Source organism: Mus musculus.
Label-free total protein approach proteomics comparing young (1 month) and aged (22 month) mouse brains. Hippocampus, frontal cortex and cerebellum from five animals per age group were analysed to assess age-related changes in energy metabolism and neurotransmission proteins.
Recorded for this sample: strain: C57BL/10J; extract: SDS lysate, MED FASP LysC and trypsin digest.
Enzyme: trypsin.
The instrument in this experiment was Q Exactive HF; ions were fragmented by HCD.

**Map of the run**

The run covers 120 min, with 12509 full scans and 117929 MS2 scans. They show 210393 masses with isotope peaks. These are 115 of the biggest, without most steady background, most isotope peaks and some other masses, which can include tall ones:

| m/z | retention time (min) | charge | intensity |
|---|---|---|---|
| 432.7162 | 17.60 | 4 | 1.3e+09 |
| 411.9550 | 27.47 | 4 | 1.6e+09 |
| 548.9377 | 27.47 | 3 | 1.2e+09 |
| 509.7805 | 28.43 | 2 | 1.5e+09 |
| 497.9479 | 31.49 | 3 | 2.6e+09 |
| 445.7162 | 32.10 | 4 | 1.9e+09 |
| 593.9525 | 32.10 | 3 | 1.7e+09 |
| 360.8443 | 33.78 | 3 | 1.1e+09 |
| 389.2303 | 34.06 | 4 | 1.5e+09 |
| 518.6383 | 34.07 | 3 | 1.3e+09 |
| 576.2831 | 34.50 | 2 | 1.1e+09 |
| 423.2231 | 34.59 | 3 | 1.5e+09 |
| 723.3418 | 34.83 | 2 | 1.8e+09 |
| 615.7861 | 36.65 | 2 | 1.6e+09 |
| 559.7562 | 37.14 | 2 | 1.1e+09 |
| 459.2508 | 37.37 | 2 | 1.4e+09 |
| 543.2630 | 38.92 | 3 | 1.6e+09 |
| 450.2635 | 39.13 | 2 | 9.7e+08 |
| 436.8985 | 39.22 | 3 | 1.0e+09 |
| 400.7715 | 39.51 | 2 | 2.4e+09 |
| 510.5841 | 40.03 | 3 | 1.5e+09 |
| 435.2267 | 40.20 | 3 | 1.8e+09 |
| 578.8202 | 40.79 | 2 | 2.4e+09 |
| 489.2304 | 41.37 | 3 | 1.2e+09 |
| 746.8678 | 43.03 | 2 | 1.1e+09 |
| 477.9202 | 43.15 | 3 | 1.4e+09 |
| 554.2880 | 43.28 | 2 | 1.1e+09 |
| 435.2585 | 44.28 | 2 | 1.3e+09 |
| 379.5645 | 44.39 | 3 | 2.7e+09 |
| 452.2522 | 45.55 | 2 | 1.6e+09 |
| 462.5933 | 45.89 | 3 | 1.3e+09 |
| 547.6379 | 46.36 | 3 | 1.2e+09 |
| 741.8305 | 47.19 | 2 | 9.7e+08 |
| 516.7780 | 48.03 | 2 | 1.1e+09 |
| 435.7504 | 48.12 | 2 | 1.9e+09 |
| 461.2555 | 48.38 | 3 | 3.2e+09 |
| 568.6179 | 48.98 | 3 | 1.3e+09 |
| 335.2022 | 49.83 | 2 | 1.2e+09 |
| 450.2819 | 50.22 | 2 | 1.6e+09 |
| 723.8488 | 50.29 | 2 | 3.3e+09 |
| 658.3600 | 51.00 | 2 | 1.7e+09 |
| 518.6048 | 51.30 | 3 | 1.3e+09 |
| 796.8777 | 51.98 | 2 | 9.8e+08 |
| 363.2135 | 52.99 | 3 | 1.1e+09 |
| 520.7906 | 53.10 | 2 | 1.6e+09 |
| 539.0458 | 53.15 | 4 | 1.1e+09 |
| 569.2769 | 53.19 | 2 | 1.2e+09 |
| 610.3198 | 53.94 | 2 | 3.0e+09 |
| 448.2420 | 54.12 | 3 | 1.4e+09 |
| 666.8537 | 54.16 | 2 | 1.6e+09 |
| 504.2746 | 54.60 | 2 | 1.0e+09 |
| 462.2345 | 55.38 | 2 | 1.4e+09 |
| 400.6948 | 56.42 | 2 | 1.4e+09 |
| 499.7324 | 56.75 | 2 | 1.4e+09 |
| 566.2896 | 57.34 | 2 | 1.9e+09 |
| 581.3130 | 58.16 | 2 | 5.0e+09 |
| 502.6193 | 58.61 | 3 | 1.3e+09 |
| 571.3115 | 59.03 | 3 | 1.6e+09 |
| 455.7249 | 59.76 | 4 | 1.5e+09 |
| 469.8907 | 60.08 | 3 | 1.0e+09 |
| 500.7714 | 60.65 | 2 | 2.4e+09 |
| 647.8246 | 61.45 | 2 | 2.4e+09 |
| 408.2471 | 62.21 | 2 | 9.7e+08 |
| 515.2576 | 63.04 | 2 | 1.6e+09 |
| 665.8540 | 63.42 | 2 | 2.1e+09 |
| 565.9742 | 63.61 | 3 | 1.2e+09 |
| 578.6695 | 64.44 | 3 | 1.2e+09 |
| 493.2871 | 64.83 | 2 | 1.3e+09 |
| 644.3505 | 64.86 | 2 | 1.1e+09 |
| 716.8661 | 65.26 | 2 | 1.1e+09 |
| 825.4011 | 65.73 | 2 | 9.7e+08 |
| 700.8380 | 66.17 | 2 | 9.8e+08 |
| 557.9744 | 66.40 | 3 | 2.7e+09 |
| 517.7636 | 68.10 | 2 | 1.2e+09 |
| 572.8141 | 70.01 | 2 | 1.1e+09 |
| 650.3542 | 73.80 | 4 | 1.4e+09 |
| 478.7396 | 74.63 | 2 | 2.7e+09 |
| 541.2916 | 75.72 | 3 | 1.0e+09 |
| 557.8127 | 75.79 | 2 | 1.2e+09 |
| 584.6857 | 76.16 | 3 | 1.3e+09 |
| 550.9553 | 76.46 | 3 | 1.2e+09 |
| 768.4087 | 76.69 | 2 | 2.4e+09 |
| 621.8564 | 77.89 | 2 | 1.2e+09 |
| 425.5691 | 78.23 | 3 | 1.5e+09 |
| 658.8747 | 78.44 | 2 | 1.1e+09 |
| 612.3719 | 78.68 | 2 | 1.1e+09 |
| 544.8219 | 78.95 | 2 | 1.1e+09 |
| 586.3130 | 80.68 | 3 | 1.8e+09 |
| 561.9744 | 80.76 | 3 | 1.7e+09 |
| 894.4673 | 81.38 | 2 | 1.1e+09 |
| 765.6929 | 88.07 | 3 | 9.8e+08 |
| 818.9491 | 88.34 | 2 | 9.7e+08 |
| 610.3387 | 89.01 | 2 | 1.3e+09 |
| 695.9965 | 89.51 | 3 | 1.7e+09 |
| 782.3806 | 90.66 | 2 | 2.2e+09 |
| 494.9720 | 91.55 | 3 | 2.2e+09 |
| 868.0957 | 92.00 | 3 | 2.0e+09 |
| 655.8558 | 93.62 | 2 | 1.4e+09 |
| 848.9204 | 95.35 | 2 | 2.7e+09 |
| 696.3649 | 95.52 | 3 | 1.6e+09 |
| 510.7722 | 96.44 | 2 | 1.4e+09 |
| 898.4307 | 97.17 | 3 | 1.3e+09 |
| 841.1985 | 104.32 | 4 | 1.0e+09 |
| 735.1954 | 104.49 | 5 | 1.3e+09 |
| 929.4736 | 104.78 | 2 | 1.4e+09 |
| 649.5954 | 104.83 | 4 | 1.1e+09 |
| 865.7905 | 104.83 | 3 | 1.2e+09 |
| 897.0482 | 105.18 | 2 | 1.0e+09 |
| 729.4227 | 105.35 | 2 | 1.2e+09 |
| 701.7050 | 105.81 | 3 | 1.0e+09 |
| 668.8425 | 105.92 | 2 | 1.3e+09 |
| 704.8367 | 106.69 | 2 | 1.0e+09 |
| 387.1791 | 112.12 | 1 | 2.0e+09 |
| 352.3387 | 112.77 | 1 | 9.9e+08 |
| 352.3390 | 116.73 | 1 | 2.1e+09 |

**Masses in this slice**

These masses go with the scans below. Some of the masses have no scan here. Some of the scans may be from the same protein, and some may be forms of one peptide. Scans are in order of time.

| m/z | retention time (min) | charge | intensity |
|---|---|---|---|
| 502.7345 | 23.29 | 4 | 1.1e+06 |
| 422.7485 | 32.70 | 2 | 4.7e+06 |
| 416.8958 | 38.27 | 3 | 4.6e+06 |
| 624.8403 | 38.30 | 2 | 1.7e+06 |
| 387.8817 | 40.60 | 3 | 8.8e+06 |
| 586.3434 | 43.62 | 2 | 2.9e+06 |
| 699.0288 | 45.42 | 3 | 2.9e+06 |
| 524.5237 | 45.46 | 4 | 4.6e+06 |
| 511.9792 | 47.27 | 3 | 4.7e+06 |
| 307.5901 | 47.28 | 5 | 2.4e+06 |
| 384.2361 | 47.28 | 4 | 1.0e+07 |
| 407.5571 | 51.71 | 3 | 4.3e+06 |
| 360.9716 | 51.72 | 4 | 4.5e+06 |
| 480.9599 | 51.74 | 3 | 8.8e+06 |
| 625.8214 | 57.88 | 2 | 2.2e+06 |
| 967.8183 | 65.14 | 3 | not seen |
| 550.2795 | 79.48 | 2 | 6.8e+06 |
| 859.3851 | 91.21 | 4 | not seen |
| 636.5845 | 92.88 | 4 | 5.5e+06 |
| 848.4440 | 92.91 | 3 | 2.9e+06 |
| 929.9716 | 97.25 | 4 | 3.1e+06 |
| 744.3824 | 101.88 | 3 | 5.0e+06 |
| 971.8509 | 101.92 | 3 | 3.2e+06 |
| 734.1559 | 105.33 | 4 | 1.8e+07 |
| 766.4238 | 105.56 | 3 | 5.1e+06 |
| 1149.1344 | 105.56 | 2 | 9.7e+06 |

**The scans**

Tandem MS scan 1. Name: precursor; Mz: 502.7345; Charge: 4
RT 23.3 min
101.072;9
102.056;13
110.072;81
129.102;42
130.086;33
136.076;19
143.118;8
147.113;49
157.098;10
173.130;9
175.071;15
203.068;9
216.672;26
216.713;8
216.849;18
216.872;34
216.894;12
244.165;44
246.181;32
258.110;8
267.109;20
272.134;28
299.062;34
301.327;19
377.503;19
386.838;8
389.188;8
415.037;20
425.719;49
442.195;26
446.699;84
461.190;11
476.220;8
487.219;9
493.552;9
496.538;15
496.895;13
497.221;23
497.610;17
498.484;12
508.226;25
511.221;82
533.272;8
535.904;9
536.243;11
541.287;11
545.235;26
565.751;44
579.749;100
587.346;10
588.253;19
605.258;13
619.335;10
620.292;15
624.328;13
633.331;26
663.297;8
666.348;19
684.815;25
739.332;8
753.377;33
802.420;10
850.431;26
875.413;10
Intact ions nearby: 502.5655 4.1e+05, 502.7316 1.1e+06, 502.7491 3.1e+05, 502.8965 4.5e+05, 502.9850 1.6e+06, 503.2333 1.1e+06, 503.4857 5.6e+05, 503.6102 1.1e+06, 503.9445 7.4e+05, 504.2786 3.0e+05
Peak labels:
147.113 → y1
246.181 → y2
666.348 → y5
753.377 → y6
850.431 → y7
425.719 → y7(2+)
272.134 → b2
389.188 → b6(2+)
446.699 → b7(2+)
511.221 → b8(2+)
579.749 → b9(2+)
386.838 → b9(3+)
545.235 → b13(3+)
588.253 → b14(3+)
129.102 → y1-18
130.086 → y1-17
258.110 → int. QE
267.109 → int. EH
605.258 → int. PSYQE
101.072 → immonium Q
102.056 → immonium E
110.072 → immonium H
136.076 → immonium Y
Best match: RN[+0.9840]GRYEDEHPSYQEVK
Assignment confidence: very strong
Protein: Leucine-rich repeat-containing protein 7 (Lrrc7, Q80TE7)

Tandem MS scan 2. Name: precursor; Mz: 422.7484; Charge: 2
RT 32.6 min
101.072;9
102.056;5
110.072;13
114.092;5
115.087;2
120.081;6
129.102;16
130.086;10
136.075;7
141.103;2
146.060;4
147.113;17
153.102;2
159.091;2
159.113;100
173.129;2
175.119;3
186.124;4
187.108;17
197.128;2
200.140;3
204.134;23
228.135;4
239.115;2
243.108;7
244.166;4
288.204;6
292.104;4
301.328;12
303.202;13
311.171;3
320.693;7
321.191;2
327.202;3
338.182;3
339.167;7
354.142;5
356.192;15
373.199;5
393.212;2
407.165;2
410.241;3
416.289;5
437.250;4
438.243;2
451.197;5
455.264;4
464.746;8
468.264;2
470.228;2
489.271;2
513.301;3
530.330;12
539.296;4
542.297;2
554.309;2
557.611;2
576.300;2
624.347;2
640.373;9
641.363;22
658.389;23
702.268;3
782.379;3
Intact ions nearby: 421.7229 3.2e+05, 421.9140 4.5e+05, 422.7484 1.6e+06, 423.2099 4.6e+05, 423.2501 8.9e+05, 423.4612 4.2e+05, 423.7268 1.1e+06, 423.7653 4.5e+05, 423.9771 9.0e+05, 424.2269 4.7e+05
Peak labels:
147.113 → y1
204.134 → y2
303.202 → y3
416.289 → y4
530.330 → y5
658.389 → y6
187.108 → b2
542.297 → b5
641.363 → b6
129.102 → y1-18
130.086 → y1-17
186.124 → y2-18
513.301 → y5-17
159.113 → a2
200.140 → int. VQ-28
228.135 → int. VQ
243.108 → int. QN
327.202 → int. NLV
356.192 → int. QNL
455.264 → int. VQNL
101.072 → immonium Q
Best match: SVQNLVGK
Assignment confidence: very strong
Protein: Leucine-rich repeat-containing protein 7 (Lrrc7, Q80TE7)

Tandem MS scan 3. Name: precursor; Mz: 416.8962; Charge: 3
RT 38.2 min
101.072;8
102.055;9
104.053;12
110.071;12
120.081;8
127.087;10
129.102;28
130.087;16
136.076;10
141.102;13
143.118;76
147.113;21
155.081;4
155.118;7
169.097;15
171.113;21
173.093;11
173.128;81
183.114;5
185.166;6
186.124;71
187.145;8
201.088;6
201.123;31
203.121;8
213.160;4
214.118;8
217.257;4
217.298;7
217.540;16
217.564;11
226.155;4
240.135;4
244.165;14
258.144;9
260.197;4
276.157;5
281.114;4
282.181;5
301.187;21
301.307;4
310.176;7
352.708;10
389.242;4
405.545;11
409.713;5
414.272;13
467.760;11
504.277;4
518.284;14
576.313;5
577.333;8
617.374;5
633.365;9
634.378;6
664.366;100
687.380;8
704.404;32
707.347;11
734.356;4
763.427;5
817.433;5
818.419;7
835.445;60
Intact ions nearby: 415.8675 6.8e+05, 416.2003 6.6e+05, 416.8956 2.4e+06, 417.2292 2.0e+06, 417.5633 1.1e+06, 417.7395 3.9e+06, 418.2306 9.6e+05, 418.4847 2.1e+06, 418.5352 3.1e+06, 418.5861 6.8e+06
Peak labels:
147.113 → y1
617.374 → y5
704.404 → y6
352.708 → y6(2+)
835.445 → y7
467.760 → y8(2+)
518.284 → y9(2+)
214.118 → b2
129.102 → y1-18
130.087 → y1-17
687.380 → y6-17
817.433 → y7-18
818.419 → y7-17
409.713 → y7-17(2+)
186.124 → a2
104.053 → immonium M
Best match: NVTVMSLRSNK
Assignment confidence: very strong
Protein: Leucine-rich repeat-containing protein 7 (Lrrc7, Q80TE7)
Probably co-isolated: AVSYLGPK, charge 2, m/z 417.74; its peaks: b2 171.113, y2 244.165, b3 258.144, y3 301.187, y4 414.272, y5 577.333, y6 664.366

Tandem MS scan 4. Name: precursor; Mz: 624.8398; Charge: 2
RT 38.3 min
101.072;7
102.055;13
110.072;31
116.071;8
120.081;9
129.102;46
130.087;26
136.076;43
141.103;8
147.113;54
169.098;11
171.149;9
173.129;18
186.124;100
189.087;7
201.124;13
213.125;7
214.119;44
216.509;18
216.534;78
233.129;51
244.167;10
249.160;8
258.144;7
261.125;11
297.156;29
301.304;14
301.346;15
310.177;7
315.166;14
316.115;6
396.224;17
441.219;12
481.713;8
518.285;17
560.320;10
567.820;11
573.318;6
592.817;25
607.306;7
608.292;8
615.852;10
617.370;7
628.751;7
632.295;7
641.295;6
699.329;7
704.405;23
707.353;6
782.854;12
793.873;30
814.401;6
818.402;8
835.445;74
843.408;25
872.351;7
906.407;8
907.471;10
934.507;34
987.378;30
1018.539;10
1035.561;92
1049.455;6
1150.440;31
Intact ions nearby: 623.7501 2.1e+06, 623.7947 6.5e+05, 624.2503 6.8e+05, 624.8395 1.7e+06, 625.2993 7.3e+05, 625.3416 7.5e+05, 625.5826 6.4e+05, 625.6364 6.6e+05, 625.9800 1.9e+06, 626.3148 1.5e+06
The same neutral mass as scan 3, at another charge and at about the same time. Shared peaks include that scan's b2, y1, y5, y6, y7 and y9(2+).
Peak labels:
147.113 → y1
617.370 → y5
704.405 → y6
835.445 → y7
934.507 → y8
1035.561 → y9
518.285 → y9(2+)
567.820 → y10(2+)
214.119 → b2
315.166 → b3
129.102 → y1-18
130.087 → y1-17
1018.539 → y9-17
297.156 → b3-18
396.224 → b4-18
186.124 → a2
173.129 → int. VT-28
201.124 → int. VT
Best match: NVTVMSLRSNK
Assignment confidence: very strong
Protein: Leucine-rich repeat-containing protein 7 (Lrrc7, Q80TE7)

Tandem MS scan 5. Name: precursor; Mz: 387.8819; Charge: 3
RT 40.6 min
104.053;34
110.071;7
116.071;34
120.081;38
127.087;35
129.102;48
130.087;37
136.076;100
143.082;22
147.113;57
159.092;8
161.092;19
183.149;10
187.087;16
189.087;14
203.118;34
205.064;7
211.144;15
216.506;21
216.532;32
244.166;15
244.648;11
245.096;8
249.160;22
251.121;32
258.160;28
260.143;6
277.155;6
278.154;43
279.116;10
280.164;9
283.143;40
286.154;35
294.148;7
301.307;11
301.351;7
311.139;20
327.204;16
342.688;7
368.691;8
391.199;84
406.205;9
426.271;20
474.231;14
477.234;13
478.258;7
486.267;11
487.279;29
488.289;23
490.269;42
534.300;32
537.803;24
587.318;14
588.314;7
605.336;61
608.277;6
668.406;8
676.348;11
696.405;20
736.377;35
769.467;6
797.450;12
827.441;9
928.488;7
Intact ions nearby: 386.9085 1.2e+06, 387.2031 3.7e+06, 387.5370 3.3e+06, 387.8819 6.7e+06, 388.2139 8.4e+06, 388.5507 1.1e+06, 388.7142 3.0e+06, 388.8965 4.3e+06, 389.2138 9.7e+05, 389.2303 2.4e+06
Peak labels:
147.113 → y1
278.154 → y2
488.289 → y4
244.648 → y4(2+)
487.279 → y8(2+)
537.803 → y9(2+)
189.087 → b2
474.231 → b4
587.318 → b5
129.102 → y1-18
130.087 → y1-17
260.143 → y2-18
161.092 → a2
486.267 → int. ERLS
104.053 → immonium M
Best match: STERLSPLMK
Assignment confidence: very strong
Protein: Leucine-rich repeat-containing protein 7 (Lrrc7, Q80TE7)

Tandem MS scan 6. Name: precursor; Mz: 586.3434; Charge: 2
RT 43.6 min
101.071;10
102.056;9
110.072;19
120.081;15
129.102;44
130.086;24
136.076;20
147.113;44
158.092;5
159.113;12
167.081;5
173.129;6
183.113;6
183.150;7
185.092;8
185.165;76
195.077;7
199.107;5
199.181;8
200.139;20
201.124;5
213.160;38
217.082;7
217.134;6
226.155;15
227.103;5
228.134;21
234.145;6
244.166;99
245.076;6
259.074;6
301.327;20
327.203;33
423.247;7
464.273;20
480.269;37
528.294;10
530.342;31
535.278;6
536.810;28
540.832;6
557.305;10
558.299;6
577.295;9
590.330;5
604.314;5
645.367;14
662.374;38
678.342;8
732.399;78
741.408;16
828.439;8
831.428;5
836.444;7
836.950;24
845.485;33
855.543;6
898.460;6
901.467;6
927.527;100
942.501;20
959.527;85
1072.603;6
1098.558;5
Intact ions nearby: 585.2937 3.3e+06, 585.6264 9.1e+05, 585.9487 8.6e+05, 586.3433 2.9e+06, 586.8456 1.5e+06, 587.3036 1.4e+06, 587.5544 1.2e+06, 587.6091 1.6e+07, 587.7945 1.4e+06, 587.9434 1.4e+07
Peak labels:
147.113 → y1
530.342 → y4
645.367 → y5
732.399 → y6
845.485 → y7
423.247 → y7(2+)
959.527 → y8
480.269 → y8(2+)
1072.603 → y9
536.810 → y9(2+)
213.160 → b2
327.203 → b3
129.102 → y1-18
130.086 → y1-17
942.501 → y8-17
528.294 → y9-17(2+)
185.165 → a2
173.129 → int. LS-28
183.113 → int. LS-18
200.139 → int. LN-28
201.124 → int. LS
228.134 → int. LN
Best match: VLNLSDNRLK
Assignment confidence: moderate
Alternatives: VINLSDNRLK - very weak
Leucine and isoleucine cannot be told apart here.
Protein: Leucine-rich repeat-containing protein 7 (Lrrc7, Q80TE7) (or a close relative)

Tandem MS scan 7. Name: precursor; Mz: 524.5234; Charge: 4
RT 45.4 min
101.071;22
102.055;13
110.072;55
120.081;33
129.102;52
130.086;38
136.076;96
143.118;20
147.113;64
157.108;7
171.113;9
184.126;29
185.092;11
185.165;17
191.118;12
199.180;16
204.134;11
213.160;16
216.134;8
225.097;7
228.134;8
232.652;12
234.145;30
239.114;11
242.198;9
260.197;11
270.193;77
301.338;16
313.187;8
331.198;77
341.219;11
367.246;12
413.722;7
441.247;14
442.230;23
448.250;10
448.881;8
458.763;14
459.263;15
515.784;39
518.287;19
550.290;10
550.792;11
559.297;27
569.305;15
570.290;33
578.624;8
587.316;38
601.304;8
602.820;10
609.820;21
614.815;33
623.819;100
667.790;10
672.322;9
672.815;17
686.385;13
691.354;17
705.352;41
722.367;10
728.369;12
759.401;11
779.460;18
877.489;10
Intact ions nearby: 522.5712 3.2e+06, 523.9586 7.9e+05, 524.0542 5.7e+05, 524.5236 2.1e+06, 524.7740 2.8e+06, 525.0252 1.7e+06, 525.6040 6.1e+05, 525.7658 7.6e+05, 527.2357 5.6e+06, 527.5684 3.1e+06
Peak labels:
147.113 → y1
234.145 → y2
331.198 → y3
459.263 → y4
587.316 → y5
686.385 → y6
270.193 → b2
367.246 → b3
184.126 → b3(2+)
232.652 → b4(2+)
779.460 → b7
458.763 → b8(2+)
515.784 → b9(2+)
559.297 → b10(2+)
623.819 → b11(2+)
705.352 → b12(2+)
129.102 → y1-18
130.086 → y1-17
216.134 → y2-18
313.187 → y3-18
441.247 → y4-18
442.230 → y4-17
569.305 → y5-18
570.290 → y5-17
550.290 → b10-18(2+)
550.792 → b10-17(2+)
614.815 → b11-18(2+)
242.198 → a2
185.092 → int. PS
228.134 → int. VQ
101.071 → immonium Q
102.055 → immonium E
110.072 → immonium H
120.081 → immonium F
136.076 → immonium Y
Best match: RIPPPFAHNSEYVQQPSK
Assignment confidence: very strong
Protein: Leucine-rich repeat-containing protein 7 (Lrrc7, Q80TE7)

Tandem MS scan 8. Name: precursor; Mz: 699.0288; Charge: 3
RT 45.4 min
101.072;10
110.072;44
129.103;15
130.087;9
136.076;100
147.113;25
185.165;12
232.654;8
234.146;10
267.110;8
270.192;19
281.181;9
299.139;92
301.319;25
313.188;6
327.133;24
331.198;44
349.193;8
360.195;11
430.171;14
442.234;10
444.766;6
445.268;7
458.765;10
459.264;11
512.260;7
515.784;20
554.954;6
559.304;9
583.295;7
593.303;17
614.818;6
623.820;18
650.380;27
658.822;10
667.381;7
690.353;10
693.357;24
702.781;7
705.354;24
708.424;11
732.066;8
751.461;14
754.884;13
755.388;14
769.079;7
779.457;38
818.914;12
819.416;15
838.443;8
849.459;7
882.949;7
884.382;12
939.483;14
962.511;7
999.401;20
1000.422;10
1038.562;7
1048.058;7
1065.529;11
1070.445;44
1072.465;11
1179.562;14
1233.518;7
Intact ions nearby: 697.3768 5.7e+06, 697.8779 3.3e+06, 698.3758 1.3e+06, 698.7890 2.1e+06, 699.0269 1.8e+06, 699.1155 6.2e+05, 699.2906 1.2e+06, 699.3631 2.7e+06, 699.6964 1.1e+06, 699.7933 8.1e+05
The same neutral mass as scan 7, in a different charge state and at about the same time. Recurring here: that scan's b9(2+), b10(2+), b11(2+), b12(2+), y1, y2, y3 and y4.
Peak labels:
147.113 → y1
234.146 → y2
331.198 → y3
459.264 → y4
849.459 → y7
1065.529 → y9
1179.562 → y10
658.822 → y11(2+)
270.192 → b2
232.654 → b4(2+)
281.181 → b5(2+)
708.424 → b6
779.457 → b7
458.765 → b8(2+)
515.784 → b9(2+)
559.304 → b10(2+)
623.820 → b11(2+)
705.354 → b12(2+)
754.884 → b13(2+)
818.914 → b14(2+)
882.949 → b15(2+)
129.103 → y1-18
130.087 → y1-17
313.188 → y3-18
442.234 → y4-17
614.818 → b11-18(2+)
751.461 → a7
693.357 → parent-17(3+)
101.072 → immonium Q
110.072 → immonium H
136.076 → immonium Y
755.388 → b13(2+) isotope
819.416 → b14(2+) isotope
Best match: RIPPPFAHNSEYVQQPSK
Assignment confidence: very strong
Protein: Leucine-rich repeat-containing protein 7 (Lrrc7, Q80TE7)
Probably co-isolated: YYADGEDAYAMK, charge 2, m/z 698.79; its peaks: b2 327.133, y3 349.193, y4 512.260, y5 583.295, y8 884.382, y10 1070.445, y11 1233.518

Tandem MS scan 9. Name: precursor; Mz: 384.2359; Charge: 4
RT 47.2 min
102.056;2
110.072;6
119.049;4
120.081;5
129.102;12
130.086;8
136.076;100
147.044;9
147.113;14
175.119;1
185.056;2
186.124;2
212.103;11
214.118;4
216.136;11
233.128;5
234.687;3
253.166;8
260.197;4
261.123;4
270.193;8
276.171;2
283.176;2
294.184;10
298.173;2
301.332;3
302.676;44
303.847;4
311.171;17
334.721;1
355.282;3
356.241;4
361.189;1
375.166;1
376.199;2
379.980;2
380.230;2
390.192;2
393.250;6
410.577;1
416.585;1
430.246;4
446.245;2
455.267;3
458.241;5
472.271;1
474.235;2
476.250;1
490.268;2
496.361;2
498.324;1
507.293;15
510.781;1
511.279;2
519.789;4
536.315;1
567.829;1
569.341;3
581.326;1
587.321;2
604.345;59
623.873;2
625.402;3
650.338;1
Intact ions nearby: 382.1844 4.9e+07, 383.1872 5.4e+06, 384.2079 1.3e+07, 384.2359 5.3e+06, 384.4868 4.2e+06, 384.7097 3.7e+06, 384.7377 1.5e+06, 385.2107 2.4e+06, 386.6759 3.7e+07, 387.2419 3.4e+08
Peak labels:
147.113 → y1
260.197 → y2
214.118 → y5(3+)
455.267 → y7(2+)
303.847 → y7(3+)
519.789 → y8(2+)
270.193 → b2
496.361 → b4
625.402 → b5
569.341 → b9(2+)
129.102 → y1-18
130.086 → y1-17
380.230 → y3-17
510.781 → y8-18(2+)
511.279 → y8-17(2+)
623.873 → y10-18(2+)
253.166 → b2-17
355.282 → a3
379.980 → parent-17(4+)
102.056 → immonium E
110.072 → immonium H
Best match: LRILELRENHLK
Assignment confidence: very strong
Protein: Leucine-rich repeat-containing protein 7 (Lrrc7, Q80TE7)

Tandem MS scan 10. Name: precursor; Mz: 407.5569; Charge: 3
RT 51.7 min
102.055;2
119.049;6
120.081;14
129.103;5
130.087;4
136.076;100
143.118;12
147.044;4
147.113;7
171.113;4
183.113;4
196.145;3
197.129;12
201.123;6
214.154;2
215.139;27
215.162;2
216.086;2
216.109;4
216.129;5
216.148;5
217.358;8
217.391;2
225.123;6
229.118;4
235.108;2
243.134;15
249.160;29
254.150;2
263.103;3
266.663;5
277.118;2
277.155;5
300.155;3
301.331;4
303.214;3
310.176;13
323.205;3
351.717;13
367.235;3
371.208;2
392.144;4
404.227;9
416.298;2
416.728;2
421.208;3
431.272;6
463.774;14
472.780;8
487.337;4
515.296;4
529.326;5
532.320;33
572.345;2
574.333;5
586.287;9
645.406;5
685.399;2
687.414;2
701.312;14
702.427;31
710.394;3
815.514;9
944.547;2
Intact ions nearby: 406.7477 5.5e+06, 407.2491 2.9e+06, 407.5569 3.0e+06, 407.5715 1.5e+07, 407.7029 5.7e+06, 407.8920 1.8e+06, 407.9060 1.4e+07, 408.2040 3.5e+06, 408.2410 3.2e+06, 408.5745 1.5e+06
Peak labels:
147.113 → y1
303.214 → y2
416.298 → y3
487.337 → y4
416.728 → y7(2+)
129.103 → y1-18
130.087 → y1-17
225.123 → b2-17
371.208 → b3-18
214.154 → a2
120.081 → immonium F
Best match: QLFNCQALRK
Assignment confidence: strong
Protein: Leucine-rich repeat-containing protein 7 (Lrrc7, Q80TE7)
Probably co-isolated: YLELGITQRK, charge 3, m/z 407.57; its peaks: b2 277.155, y3 431.272, y4 532.320, y5 645.406, y6 702.427, y7 815.514

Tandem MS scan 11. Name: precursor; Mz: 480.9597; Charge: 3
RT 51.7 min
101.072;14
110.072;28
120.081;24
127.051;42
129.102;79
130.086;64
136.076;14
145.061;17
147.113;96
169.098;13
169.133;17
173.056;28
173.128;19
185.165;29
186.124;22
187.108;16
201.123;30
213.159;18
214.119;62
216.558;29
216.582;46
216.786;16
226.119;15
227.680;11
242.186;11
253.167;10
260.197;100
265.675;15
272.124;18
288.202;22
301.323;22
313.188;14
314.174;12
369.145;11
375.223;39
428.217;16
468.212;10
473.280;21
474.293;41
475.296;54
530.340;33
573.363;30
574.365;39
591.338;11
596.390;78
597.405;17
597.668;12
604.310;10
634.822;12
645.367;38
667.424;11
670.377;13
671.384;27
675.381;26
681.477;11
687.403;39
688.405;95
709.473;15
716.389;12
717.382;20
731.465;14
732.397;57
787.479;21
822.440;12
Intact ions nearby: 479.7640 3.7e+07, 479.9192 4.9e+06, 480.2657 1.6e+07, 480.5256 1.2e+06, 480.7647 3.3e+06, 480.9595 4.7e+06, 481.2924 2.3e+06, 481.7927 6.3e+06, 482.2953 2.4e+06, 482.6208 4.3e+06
Peak labels:
147.113 → y1
260.197 → y2
530.340 → y4
265.675 → y4(2+)
645.367 → y5
732.397 → y6
596.390 → b5
709.473 → b6
591.338 → b10(2+)
129.102 → y1-18
130.086 → y1-17
242.186 → y2-18
253.167 → b2-17
681.477 → a6
Best match: LRVLNLSDNRLK
Assignment confidence: very strong
Protein: Leucine-rich repeat-containing protein 7 (Lrrc7, Q80TE7)

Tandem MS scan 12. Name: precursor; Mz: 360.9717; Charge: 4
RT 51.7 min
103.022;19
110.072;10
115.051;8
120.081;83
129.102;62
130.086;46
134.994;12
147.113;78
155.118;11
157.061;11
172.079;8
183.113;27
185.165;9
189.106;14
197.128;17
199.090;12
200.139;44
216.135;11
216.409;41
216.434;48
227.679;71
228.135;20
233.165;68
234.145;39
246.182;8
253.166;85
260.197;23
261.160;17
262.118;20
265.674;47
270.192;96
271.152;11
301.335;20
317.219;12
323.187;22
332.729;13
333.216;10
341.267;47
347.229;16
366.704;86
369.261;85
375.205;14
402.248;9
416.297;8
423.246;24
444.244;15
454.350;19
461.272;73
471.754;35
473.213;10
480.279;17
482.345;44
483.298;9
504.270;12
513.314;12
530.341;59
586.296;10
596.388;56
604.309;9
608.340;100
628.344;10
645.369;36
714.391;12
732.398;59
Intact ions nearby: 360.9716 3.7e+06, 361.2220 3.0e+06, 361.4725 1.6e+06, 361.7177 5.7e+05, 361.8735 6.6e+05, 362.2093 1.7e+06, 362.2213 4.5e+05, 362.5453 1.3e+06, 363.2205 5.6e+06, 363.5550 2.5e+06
The same neutral mass as scan 11, in a different charge state and at about the same time. The peaks in common include scan 11's b5, y1, y2, y4, y4(2+), y5 and y6.
Peak labels:
147.113 → y1
260.197 → y2
416.297 → y3
530.341 → y4
265.674 → y4(2+)
645.369 → y5
323.187 → y5(2+)
732.398 → y6
366.704 → y6(2+)
423.246 → y7(2+)
270.192 → b2
369.261 → b3
482.345 → b4
596.388 → b5
129.102 → y1-18
130.086 → y1-17
200.139 → y3-17(2+)
513.314 → y4-17
628.344 → y5-17
714.391 → y6-18
471.754 → y8-17(2+)
253.166 → b2-17
233.165 → b4-17(2+)
341.267 → a3
454.350 → a4
228.135 → int. LN
271.152 → int. NR
473.213 → int. SDNR
Best match: LRVLNLSDNRLK
Assignment confidence: very strong
Protein: Leucine-rich repeat-containing protein 7 (Lrrc7, Q80TE7)

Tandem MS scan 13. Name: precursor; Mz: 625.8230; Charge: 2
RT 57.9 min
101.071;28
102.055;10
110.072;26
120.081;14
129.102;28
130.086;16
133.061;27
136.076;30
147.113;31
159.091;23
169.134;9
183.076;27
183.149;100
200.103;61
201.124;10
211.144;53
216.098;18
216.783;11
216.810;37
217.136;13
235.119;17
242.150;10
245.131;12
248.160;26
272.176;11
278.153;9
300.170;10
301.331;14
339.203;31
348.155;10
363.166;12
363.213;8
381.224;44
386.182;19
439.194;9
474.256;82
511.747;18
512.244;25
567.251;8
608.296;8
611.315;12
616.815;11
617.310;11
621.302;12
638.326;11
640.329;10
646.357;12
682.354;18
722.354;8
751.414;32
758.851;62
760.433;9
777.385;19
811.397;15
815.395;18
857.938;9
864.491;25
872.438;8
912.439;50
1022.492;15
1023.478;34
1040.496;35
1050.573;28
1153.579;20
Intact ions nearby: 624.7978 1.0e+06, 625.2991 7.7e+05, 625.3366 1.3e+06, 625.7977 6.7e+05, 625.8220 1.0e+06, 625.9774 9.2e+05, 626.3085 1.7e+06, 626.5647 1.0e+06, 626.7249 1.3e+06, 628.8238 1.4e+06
Peak labels:
147.113 → y1
248.160 → y2
474.256 → y4
611.315 → y5
682.354 → y6
811.397 → y7
912.439 → y8
1040.496 → y9
1153.579 → y10
211.144 → b2
339.203 → b3
640.329 → b6
777.385 → b7
129.102 → y1-18
130.086 → y1-17
1022.492 → y9-18
1023.478 → y9-17
511.747 → y9-18(2+)
512.244 → y9-17(2+)
183.149 → a2
616.815 → parent-18(2+)
617.310 → parent-17(2+)
235.119 → int. HP
242.150 → int. LQ
439.194 → int. TEAH
101.071 → immonium Q
102.055 → immonium E
110.072 → immonium H
Best match: PLQTEAHPETK
Assignment confidence: very strong
Protein: Leucine-rich repeat-containing protein 7 (Lrrc7, Q80TE7)

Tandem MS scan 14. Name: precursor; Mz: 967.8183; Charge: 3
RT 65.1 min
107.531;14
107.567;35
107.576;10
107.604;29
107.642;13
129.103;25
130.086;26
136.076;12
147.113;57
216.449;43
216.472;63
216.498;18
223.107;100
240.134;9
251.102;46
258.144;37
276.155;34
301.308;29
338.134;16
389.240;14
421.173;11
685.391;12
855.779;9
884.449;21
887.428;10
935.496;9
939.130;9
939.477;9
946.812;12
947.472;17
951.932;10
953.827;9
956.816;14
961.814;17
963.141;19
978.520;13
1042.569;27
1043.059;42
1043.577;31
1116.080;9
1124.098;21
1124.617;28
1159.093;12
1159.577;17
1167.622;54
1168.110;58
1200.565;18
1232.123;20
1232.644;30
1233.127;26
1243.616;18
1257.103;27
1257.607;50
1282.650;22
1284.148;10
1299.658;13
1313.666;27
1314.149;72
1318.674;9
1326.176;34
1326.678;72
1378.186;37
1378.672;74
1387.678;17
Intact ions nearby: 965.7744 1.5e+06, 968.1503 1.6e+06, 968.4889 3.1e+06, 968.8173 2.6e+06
Peak labels:
147.113 → y1
276.155 → y2
389.240 → y3
1042.569 → y20(2+)
1124.098 → y21(2+)
1167.622 → y22(2+)
1232.123 → y23(2+)
1282.650 → y24(2+)
1326.176 → y25(2+)
884.449 → y25(3+)
251.102 → b2
338.134 → b3
1200.565 → b23(2+)
1257.103 → b24(2+)
1313.666 → b25(2+)
1378.186 → b26(2+)
129.103 → y1-18
130.086 → y1-17
258.144 → y2-18
1159.093 → y22-17(2+)
421.173 → b4-18
223.107 → a2
961.814 → parent-18(3+)
136.076 → immonium Y
1257.607 → b24(2+) isotope
1326.678 → y25(2+) isotope
Best match: SYSTESYGASQTRPVSARPTMAALLEK
Assignment confidence: strong
Protein: Leucine-rich repeat-containing protein 7 (Lrrc7, Q80TE7)

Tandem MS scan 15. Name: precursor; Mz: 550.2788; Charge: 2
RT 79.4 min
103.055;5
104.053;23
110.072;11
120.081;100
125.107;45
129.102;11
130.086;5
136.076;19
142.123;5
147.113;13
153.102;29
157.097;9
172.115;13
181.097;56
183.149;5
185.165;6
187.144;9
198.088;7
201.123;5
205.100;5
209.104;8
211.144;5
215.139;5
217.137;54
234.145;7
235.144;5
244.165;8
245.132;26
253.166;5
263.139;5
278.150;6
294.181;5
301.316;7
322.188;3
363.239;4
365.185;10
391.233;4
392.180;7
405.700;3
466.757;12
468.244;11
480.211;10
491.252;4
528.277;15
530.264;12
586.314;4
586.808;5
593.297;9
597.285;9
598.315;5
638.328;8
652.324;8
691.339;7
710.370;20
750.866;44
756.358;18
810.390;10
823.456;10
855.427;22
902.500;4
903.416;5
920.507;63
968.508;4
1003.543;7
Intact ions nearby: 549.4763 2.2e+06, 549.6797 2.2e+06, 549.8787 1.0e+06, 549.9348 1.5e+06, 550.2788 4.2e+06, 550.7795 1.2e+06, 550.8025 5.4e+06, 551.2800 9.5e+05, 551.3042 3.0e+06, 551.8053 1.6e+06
Peak labels:
147.113 → y1
234.145 → y2
365.185 → y3
480.211 → y4
593.297 → y5
756.358 → y6
855.427 → y7
968.508 → y8
245.132 → b2
129.102 → y1-18
130.086 → y1-17
217.137 → a2
392.180 → int. YLD
491.252 → int. VYLD
104.053 → immonium M
136.076 → immonium Y
Best match: MLVYLDMSK
Assignment confidence: very strong
Protein: Leucine-rich repeat-containing protein 7 (Lrrc7, Q80TE7)

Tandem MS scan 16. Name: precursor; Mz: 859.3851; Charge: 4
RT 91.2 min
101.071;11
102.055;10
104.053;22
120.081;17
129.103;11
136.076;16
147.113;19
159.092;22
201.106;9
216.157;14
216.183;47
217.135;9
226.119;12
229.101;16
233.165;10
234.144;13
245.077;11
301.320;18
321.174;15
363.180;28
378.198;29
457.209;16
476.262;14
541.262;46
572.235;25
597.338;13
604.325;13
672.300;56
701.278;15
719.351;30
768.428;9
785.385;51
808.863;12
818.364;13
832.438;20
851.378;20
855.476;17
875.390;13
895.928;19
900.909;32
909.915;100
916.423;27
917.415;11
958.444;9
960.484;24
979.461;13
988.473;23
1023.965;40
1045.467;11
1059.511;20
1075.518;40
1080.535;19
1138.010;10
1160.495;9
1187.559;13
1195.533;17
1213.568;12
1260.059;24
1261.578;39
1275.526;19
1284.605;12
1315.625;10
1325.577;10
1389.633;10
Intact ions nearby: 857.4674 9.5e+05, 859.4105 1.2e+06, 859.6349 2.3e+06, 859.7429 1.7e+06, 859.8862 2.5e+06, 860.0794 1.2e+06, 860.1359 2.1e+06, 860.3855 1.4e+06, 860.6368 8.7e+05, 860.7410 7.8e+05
Peak labels:
147.113 → y1
234.144 → y2
321.174 → y3
378.198 → y4
541.262 → y5
672.300 → y6
785.385 → y7
916.423 → y8
1045.467 → y9
1160.495 → y10
1275.526 → y11
808.863 → y14(2+)
909.915 → b17(2+)
958.444 → b18(2+)
1023.965 → b19(2+)
1138.010 → b21(2+)
1195.533 → b22(2+)
1260.059 → b23(2+)
1325.577 → b24(2+)
129.103 → y1-18
572.235 → y10-17(2+)
851.378 → b8-18
900.909 → b17-18(2+)
233.165 → a2
201.106 → int. PM-28
229.101 → int. PM
245.077 → int. DE
457.209 → int. PMLD
701.278 → int. PMLDDE
101.071 → immonium Q
102.055 → immonium E
104.053 → immonium M
120.081 → immonium F
136.076 → immonium Y
Best match: FLGPEHGMSSMSRSQSVPMLDDEMLMYGSSK
Assignment confidence: strong
Protein: Leucine-rich repeat-containing protein 7 (Lrrc7, Q80TE7)

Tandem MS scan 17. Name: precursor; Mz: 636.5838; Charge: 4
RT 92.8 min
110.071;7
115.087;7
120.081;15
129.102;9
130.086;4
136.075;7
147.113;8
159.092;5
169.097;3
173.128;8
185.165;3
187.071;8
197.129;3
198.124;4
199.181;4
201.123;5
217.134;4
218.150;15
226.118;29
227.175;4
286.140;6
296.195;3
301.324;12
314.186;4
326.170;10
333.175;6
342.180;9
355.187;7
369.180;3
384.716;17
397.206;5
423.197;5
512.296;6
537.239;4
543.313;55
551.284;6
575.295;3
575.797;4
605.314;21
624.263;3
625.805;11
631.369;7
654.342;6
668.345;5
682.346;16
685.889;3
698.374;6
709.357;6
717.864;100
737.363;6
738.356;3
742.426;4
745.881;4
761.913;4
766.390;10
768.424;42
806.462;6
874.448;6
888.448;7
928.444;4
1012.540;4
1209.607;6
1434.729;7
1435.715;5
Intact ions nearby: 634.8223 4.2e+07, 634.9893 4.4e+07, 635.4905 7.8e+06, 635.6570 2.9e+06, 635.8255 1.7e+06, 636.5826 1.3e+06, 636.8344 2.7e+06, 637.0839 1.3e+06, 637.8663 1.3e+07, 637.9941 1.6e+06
Peak labels:
147.113 → y1
218.150 → y2
333.175 → y3
543.313 → y5
768.424 → y7
384.716 → y7(2+)
1012.540 → y9
187.071 → b2
286.140 → b3
423.197 → b4
537.239 → b5
737.363 → b7
369.180 → b7(2+)
625.805 → b11(2+)
682.346 → b12(2+)
1434.729 → b13
717.864 → b13(2+)
766.390 → b14(2+)
888.448 → b16(2+)
129.102 → y1-18
130.086 → y1-17
201.123 → y2-17
654.342 → y6-17
709.357 → b13-17(2+)
169.097 → int. AP
198.124 → int. PQ-28
226.118 → int. PQ
326.170 → int. PLD
342.180 → int. PPF
397.206 → int. PLDA
551.284 → int. PQPLD
110.071 → immonium H
120.081 → immonium F
159.092 → immonium W
Best match: DAVHNSLWGNRIAPPFPQPLDAK
Assignment confidence: very strong
Protein: Leucine-rich repeat-containing protein 7 (Lrrc7, Q80TE7)

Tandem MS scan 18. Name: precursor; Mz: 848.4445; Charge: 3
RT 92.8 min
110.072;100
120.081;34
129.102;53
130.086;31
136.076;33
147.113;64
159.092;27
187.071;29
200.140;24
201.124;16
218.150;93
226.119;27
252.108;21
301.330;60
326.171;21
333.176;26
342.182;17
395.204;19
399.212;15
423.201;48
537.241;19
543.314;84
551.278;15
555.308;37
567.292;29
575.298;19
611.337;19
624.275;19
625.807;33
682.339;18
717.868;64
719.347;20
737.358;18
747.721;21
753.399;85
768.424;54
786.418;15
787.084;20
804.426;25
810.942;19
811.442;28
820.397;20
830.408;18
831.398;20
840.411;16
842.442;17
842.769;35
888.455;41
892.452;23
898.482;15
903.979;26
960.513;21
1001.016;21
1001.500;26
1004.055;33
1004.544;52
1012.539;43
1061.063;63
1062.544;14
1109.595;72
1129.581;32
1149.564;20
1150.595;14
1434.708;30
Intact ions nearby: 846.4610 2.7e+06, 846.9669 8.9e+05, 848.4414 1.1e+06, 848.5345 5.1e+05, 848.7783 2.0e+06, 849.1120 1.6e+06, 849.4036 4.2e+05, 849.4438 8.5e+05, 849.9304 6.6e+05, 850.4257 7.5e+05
Same neutral mass as scan 17, at another charge and at about the same time. Recurring here: scan 17's b13(2+), b16(2+), y1, y2, y3, y5, y7 and y9.
Peak labels:
147.113 → y1
218.150 → y2
333.176 → y3
543.314 → y5
768.424 → y7
1012.539 → y9
1109.595 → y10
555.308 → y10(2+)
810.942 → y15(2+)
903.979 → y16(2+)
960.513 → y17(2+)
1004.055 → y18(2+)
1061.063 → y19(2+)
1129.581 → y20(2+)
753.399 → y20(3+)
786.418 → y21(3+)
187.071 → b2
423.201 → b4
537.241 → b5
624.275 → b6
737.358 → b7
625.807 → b11(2+)
682.339 → b12(2+)
1434.708 → b13
717.868 → b13(2+)
888.455 → b16(2+)
1001.016 → b18(2+)
129.102 → y1-18
130.086 → y1-17
200.140 → y2-18
201.124 → y2-17
898.482 → y8-17
719.347 → b7-18
395.204 → a4
842.442 → parent-18(3+)
842.769 → parent-17(3+)
226.119 → int. PQ
252.108 → int. HN
326.171 → int. PLD
342.182 → int. PPF
551.278 → int. PQPLD
567.292 → int. PPFPQ
110.072 → immonium H
120.081 → immonium F
159.092 → immonium W
811.442 → y15(2+) isotope
Best match: DAVHNSLWGNRIAPPFPQPLDAK
Assignment confidence: very strong
Protein: Leucine-rich repeat-containing protein 7 (Lrrc7, Q80TE7)

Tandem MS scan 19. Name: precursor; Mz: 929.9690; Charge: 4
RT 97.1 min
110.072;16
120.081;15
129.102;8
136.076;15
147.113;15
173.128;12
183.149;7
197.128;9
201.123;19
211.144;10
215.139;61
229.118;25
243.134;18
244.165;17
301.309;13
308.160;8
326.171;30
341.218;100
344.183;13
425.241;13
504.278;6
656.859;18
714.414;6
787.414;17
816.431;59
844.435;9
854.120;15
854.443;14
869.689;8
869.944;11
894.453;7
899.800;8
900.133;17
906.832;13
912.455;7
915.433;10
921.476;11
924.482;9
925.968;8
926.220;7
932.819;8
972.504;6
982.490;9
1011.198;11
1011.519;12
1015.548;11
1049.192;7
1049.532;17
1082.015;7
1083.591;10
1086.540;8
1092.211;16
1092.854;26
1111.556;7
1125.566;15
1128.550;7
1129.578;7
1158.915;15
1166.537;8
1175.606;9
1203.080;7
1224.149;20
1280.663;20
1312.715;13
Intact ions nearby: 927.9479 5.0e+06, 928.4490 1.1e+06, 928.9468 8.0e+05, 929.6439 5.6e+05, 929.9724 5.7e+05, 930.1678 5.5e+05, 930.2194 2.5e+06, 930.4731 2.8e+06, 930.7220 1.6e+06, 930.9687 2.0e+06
Peak labels:
147.113 → y1
244.165 → y2
341.218 → y3
504.278 → y4
714.414 → y6
1015.548 → y9
1312.715 → y12
656.859 → y12(2+)
1280.663 → y23(2+)
854.120 → y23(3+)
899.800 → y24(3+)
932.819 → y25(3+)
1049.192 → y28(3+)
1092.211 → y29(3+)
1158.915 → y31(3+)
243.134 → b2
344.183 → b3
1203.080 → b21(2+)
129.102 → y1-18
326.171 → b3-18
425.241 → b4-18
215.139 → a2
173.128 → int. TV-28
183.149 → int. PL-28
201.123 → int. TV
211.144 → int. PL
229.118 → int. VE
110.072 → immonium H
120.081 → immonium F
136.076 → immonium Y
900.133 → y24(3+) isotope
1049.532 → y28(3+) isotope
Best match: EITVEDSFVHPANEMRIGELHPSLAETPLYPPK
Assignment confidence: strong
Protein: Leucine-rich repeat-containing protein 7 (Lrrc7, Q80TE7)

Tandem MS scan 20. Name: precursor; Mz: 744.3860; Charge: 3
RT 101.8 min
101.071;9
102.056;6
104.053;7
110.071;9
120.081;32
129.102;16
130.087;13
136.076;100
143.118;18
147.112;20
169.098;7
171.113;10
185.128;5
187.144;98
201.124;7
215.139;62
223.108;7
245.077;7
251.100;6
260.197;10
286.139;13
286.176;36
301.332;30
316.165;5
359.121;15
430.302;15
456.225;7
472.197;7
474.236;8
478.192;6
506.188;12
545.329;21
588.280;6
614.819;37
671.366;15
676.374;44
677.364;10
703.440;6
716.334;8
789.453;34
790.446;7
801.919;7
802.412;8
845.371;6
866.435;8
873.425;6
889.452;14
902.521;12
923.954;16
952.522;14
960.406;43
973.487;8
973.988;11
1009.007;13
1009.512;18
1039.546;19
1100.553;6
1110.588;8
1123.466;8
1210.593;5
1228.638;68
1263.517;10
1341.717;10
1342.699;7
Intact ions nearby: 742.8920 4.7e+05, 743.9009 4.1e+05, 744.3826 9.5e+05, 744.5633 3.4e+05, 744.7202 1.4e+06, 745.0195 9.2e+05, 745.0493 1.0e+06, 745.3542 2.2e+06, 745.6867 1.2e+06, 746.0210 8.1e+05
Peak labels:
147.112 → y1
889.452 → y8
1228.638 → y11
614.819 → y11(2+)
1341.717 → y12
671.366 → y12(2+)
801.919 → y14(2+)
866.435 → y15(2+)
923.954 → y16(2+)
973.487 → y17(2+)
1009.007 → y18(2+)
215.139 → b2
286.176 → b3
1100.553 → b10
1342.699 → b12
129.102 → y1-18
130.087 → y1-17
187.144 → a2
143.118 → int. AV-28
171.113 → int. AV
185.128 → int. LA
245.077 → int. DE
286.139 → int. AVD
359.121 → int. DEN
506.188 → int. DENF
102.056 → immonium E
120.081 → immonium F
973.988 → y17(2+) isotope
1009.512 → y18(2+) isotope
Best match: TLAVDENFLPELPREIGSCK
Assignment confidence: very strong
Protein: Leucine-rich repeat-containing protein 7 (Lrrc7, Q80TE7)

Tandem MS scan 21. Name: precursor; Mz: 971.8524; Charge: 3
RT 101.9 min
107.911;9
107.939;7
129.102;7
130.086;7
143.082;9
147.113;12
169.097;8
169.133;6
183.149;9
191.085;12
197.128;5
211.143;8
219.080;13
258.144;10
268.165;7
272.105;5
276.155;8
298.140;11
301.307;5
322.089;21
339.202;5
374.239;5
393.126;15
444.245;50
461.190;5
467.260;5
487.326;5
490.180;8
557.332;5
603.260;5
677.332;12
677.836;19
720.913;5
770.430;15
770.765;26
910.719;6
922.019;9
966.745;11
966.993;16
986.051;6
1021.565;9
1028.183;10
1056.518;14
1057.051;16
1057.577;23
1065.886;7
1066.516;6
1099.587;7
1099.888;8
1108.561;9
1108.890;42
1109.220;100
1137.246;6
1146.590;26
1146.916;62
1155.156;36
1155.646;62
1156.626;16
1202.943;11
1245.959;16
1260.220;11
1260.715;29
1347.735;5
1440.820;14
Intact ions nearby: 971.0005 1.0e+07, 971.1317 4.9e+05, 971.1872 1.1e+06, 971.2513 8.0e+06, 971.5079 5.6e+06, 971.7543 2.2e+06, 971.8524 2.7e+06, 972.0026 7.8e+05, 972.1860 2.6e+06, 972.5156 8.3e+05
Peak labels:
147.113 → y1
374.239 → y3
487.326 → y4
1440.820 → y13
720.913 → y13(2+)
922.019 → y17(2+)
986.051 → y18(2+)
1021.565 → y19(2+)
1155.156 → y22(2+)
1260.220 → y24(2+)
219.080 → b2
322.089 → b3
393.126 → b4
490.180 → b5
603.260 → b6
129.102 → y1-18
130.086 → y1-17
191.085 → a2
258.144 → int. LSG
268.165 → int. PVA
272.105 → int. CAP
339.202 → int. PVAA
467.260 → int. PVAAQ
1260.715 → y24(2+) isotope
Best match: SMCAPLPVAAQSTTLPSLSGRQVEINLK picked at isotope +2
Assignment confidence: strong
Protein: Leucine-rich repeat-containing protein 7 (Lrrc7, Q80TE7)

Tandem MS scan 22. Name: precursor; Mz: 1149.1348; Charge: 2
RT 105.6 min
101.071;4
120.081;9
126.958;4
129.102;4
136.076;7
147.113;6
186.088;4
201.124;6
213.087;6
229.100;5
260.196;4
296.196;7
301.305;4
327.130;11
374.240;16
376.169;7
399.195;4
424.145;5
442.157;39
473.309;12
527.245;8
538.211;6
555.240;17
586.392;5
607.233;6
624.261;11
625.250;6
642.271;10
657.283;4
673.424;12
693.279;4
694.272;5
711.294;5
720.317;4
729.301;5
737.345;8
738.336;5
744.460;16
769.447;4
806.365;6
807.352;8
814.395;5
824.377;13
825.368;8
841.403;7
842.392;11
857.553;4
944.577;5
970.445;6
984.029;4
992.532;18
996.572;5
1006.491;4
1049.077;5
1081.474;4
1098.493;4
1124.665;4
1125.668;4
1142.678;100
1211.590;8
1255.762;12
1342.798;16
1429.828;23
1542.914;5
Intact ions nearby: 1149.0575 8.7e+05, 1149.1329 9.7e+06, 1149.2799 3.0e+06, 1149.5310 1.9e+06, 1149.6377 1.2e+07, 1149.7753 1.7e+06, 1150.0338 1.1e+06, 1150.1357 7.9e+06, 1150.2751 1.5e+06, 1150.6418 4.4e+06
Peak labels:
147.113 → y1
260.196 → y2
374.240 → y3
473.309 → y4
586.392 → y5
673.424 → y6
744.460 → y7
857.553 → y8
944.577 → y9
1142.678 → y11
1255.762 → y12
1342.798 → y13
1429.828 → y14
1542.914 → y15
992.532 → y19(2+)
1049.077 → y20(2+)
201.124 → b2
129.102 → y1-18
1124.665 → y11-18
984.029 → y19-17(2+)
296.196 → b3-18
737.345 → b7-18
738.336 → b7-17
213.087 → int. PD
327.130 → int. PDN
442.157 → int. PDND
555.240 → int. PDNDL
642.271 → int. PDNDLS
1125.668 → y11-18 isotope
Best match: LSIPDNDLSSLPTSIASLVNLK
Assignment confidence: very strong
Protein: Leucine-rich repeat-containing protein 7 (Lrrc7, Q80TE7)

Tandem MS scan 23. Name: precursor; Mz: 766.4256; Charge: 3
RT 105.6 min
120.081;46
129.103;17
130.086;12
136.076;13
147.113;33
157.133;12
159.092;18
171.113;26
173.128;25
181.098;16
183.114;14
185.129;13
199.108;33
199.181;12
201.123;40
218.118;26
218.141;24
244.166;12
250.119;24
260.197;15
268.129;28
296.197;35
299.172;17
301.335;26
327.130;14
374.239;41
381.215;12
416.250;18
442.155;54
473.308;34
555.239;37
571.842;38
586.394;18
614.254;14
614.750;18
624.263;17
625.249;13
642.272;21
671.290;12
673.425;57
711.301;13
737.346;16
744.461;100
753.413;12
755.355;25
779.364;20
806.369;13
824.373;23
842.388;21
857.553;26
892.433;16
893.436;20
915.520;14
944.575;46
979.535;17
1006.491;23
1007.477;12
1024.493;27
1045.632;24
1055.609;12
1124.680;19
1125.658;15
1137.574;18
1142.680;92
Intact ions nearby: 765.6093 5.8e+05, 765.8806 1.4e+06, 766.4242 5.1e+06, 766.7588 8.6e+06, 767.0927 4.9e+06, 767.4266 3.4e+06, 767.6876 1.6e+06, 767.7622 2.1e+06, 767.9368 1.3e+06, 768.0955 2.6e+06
Same neutral mass as scan 22, at another charge and at about the same time. Shared peaks include scan 22's y3, y4, y5, y6, y7, y8, y9 and y11.
Peak labels:
147.113 → y1
260.197 → y2
374.239 → y3
473.308 → y4
586.394 → y5
673.425 → y6
744.461 → y7
857.553 → y8
944.575 → y9
1045.632 → y10
1142.680 → y11
571.842 → y11(2+)
201.123 → b2
755.355 → b7
129.103 → y1-18
130.086 → y1-17
1125.658 → y11-17
183.114 → b2-18
296.197 → b3-18
737.346 → b7-18
1024.493 → b10-18
1137.574 → b11-18
173.128 → a2
157.133 → int. IA-28
171.113 → int. PT-28
181.098 → int. PT-18
185.129 → int. IA
199.108 → int. PT
327.130 → int. PDN
442.155 → int. PDND
555.239 → int. PDNDL
642.272 → int. PDNDLS
Best match: LSIPDNDLSSLPTSIASLVNLK
Assignment confidence: very strong
Protein: Leucine-rich repeat-containing protein 7 (Lrrc7, Q80TE7)

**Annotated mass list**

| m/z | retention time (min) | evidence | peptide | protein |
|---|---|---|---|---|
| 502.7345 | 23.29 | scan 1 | RN[+0.9840]GRYEDEHPSYQEVK | Lrrc7 |
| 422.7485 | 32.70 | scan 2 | SVQNLVGK | Lrrc7 |
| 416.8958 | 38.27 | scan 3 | NVTVMSLRSNK | Lrrc7 |
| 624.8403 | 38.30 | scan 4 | NVTVMSLRSNK | Lrrc7 |
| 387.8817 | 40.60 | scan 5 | STERLSPLMK | Lrrc7 |
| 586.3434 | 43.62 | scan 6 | VLNLSDNRLK (I or L uncertain) | Lrrc7 (or a close relative) |
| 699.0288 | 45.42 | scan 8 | RIPPPFAHNSEYVQQPSK | Lrrc7 |
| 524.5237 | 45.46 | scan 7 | RIPPPFAHNSEYVQQPSK | Lrrc7 |
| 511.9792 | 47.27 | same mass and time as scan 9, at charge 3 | LRILELRENHLK | Lrrc7 |
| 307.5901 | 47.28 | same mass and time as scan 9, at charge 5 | LRILELRENHLK | Lrrc7 |
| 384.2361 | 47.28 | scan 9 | LRILELRENHLK | Lrrc7 |
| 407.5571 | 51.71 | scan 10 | QLFNCQALRK | Lrrc7 |
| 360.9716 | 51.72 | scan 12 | LRVLNLSDNRLK | Lrrc7 |
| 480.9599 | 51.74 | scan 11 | LRVLNLSDNRLK | Lrrc7 |
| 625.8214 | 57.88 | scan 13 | PLQTEAHPETK | Lrrc7 |
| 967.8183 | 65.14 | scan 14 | SYSTESYGASQTRPVSARPTMAALLEK | Lrrc7 |
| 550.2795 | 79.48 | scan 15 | MLVYLDMSK | Lrrc7 |
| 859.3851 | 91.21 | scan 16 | FLGPEHGMSSMSRSQSVPMLDDEMLMYGSSK | Lrrc7 |
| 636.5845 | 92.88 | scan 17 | DAVHNSLWGNRIAPPFPQPLDAK | Lrrc7 |
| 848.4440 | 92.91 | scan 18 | DAVHNSLWGNRIAPPFPQPLDAK | Lrrc7 |
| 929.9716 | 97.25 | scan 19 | EITVEDSFVHPANEMRIGELHPSLAETPLYPPK | Lrrc7 |
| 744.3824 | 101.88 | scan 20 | TLAVDENFLPELPREIGSCK | Lrrc7 |
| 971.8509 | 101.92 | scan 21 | SMCAPLPVAAQSTTLPSLSGRQVEINLK picked at isotope +2 | Lrrc7 |
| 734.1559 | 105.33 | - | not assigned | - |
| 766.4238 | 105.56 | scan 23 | LSIPDNDLSSLPTSIASLVNLK | Lrrc7 |
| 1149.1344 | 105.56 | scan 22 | LSIPDNDLSSLPTSIASLVNLK | Lrrc7 |

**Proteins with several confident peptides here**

- Scans 1, 2, 3, 4, 5, 6, 7, 8, 9, 10, 11, 12, 13, 14, 15, 16, 17, 18, 19, 20, 21, 22 and 23: 18 peptides of Leucine-rich repeat-containing protein 7 (Lrrc7, Q80TE7). These scans cover residues 64-95, 163-174, 231-239, 326-356, 370-381, 408-418, 539-566, 582-589, 623-655, 715-737, 928-937, 984-1014, 1047-1064, 1168-1183 and 1204-1230 of its 1490 residues. 1 of the peptides could also come from a close relative.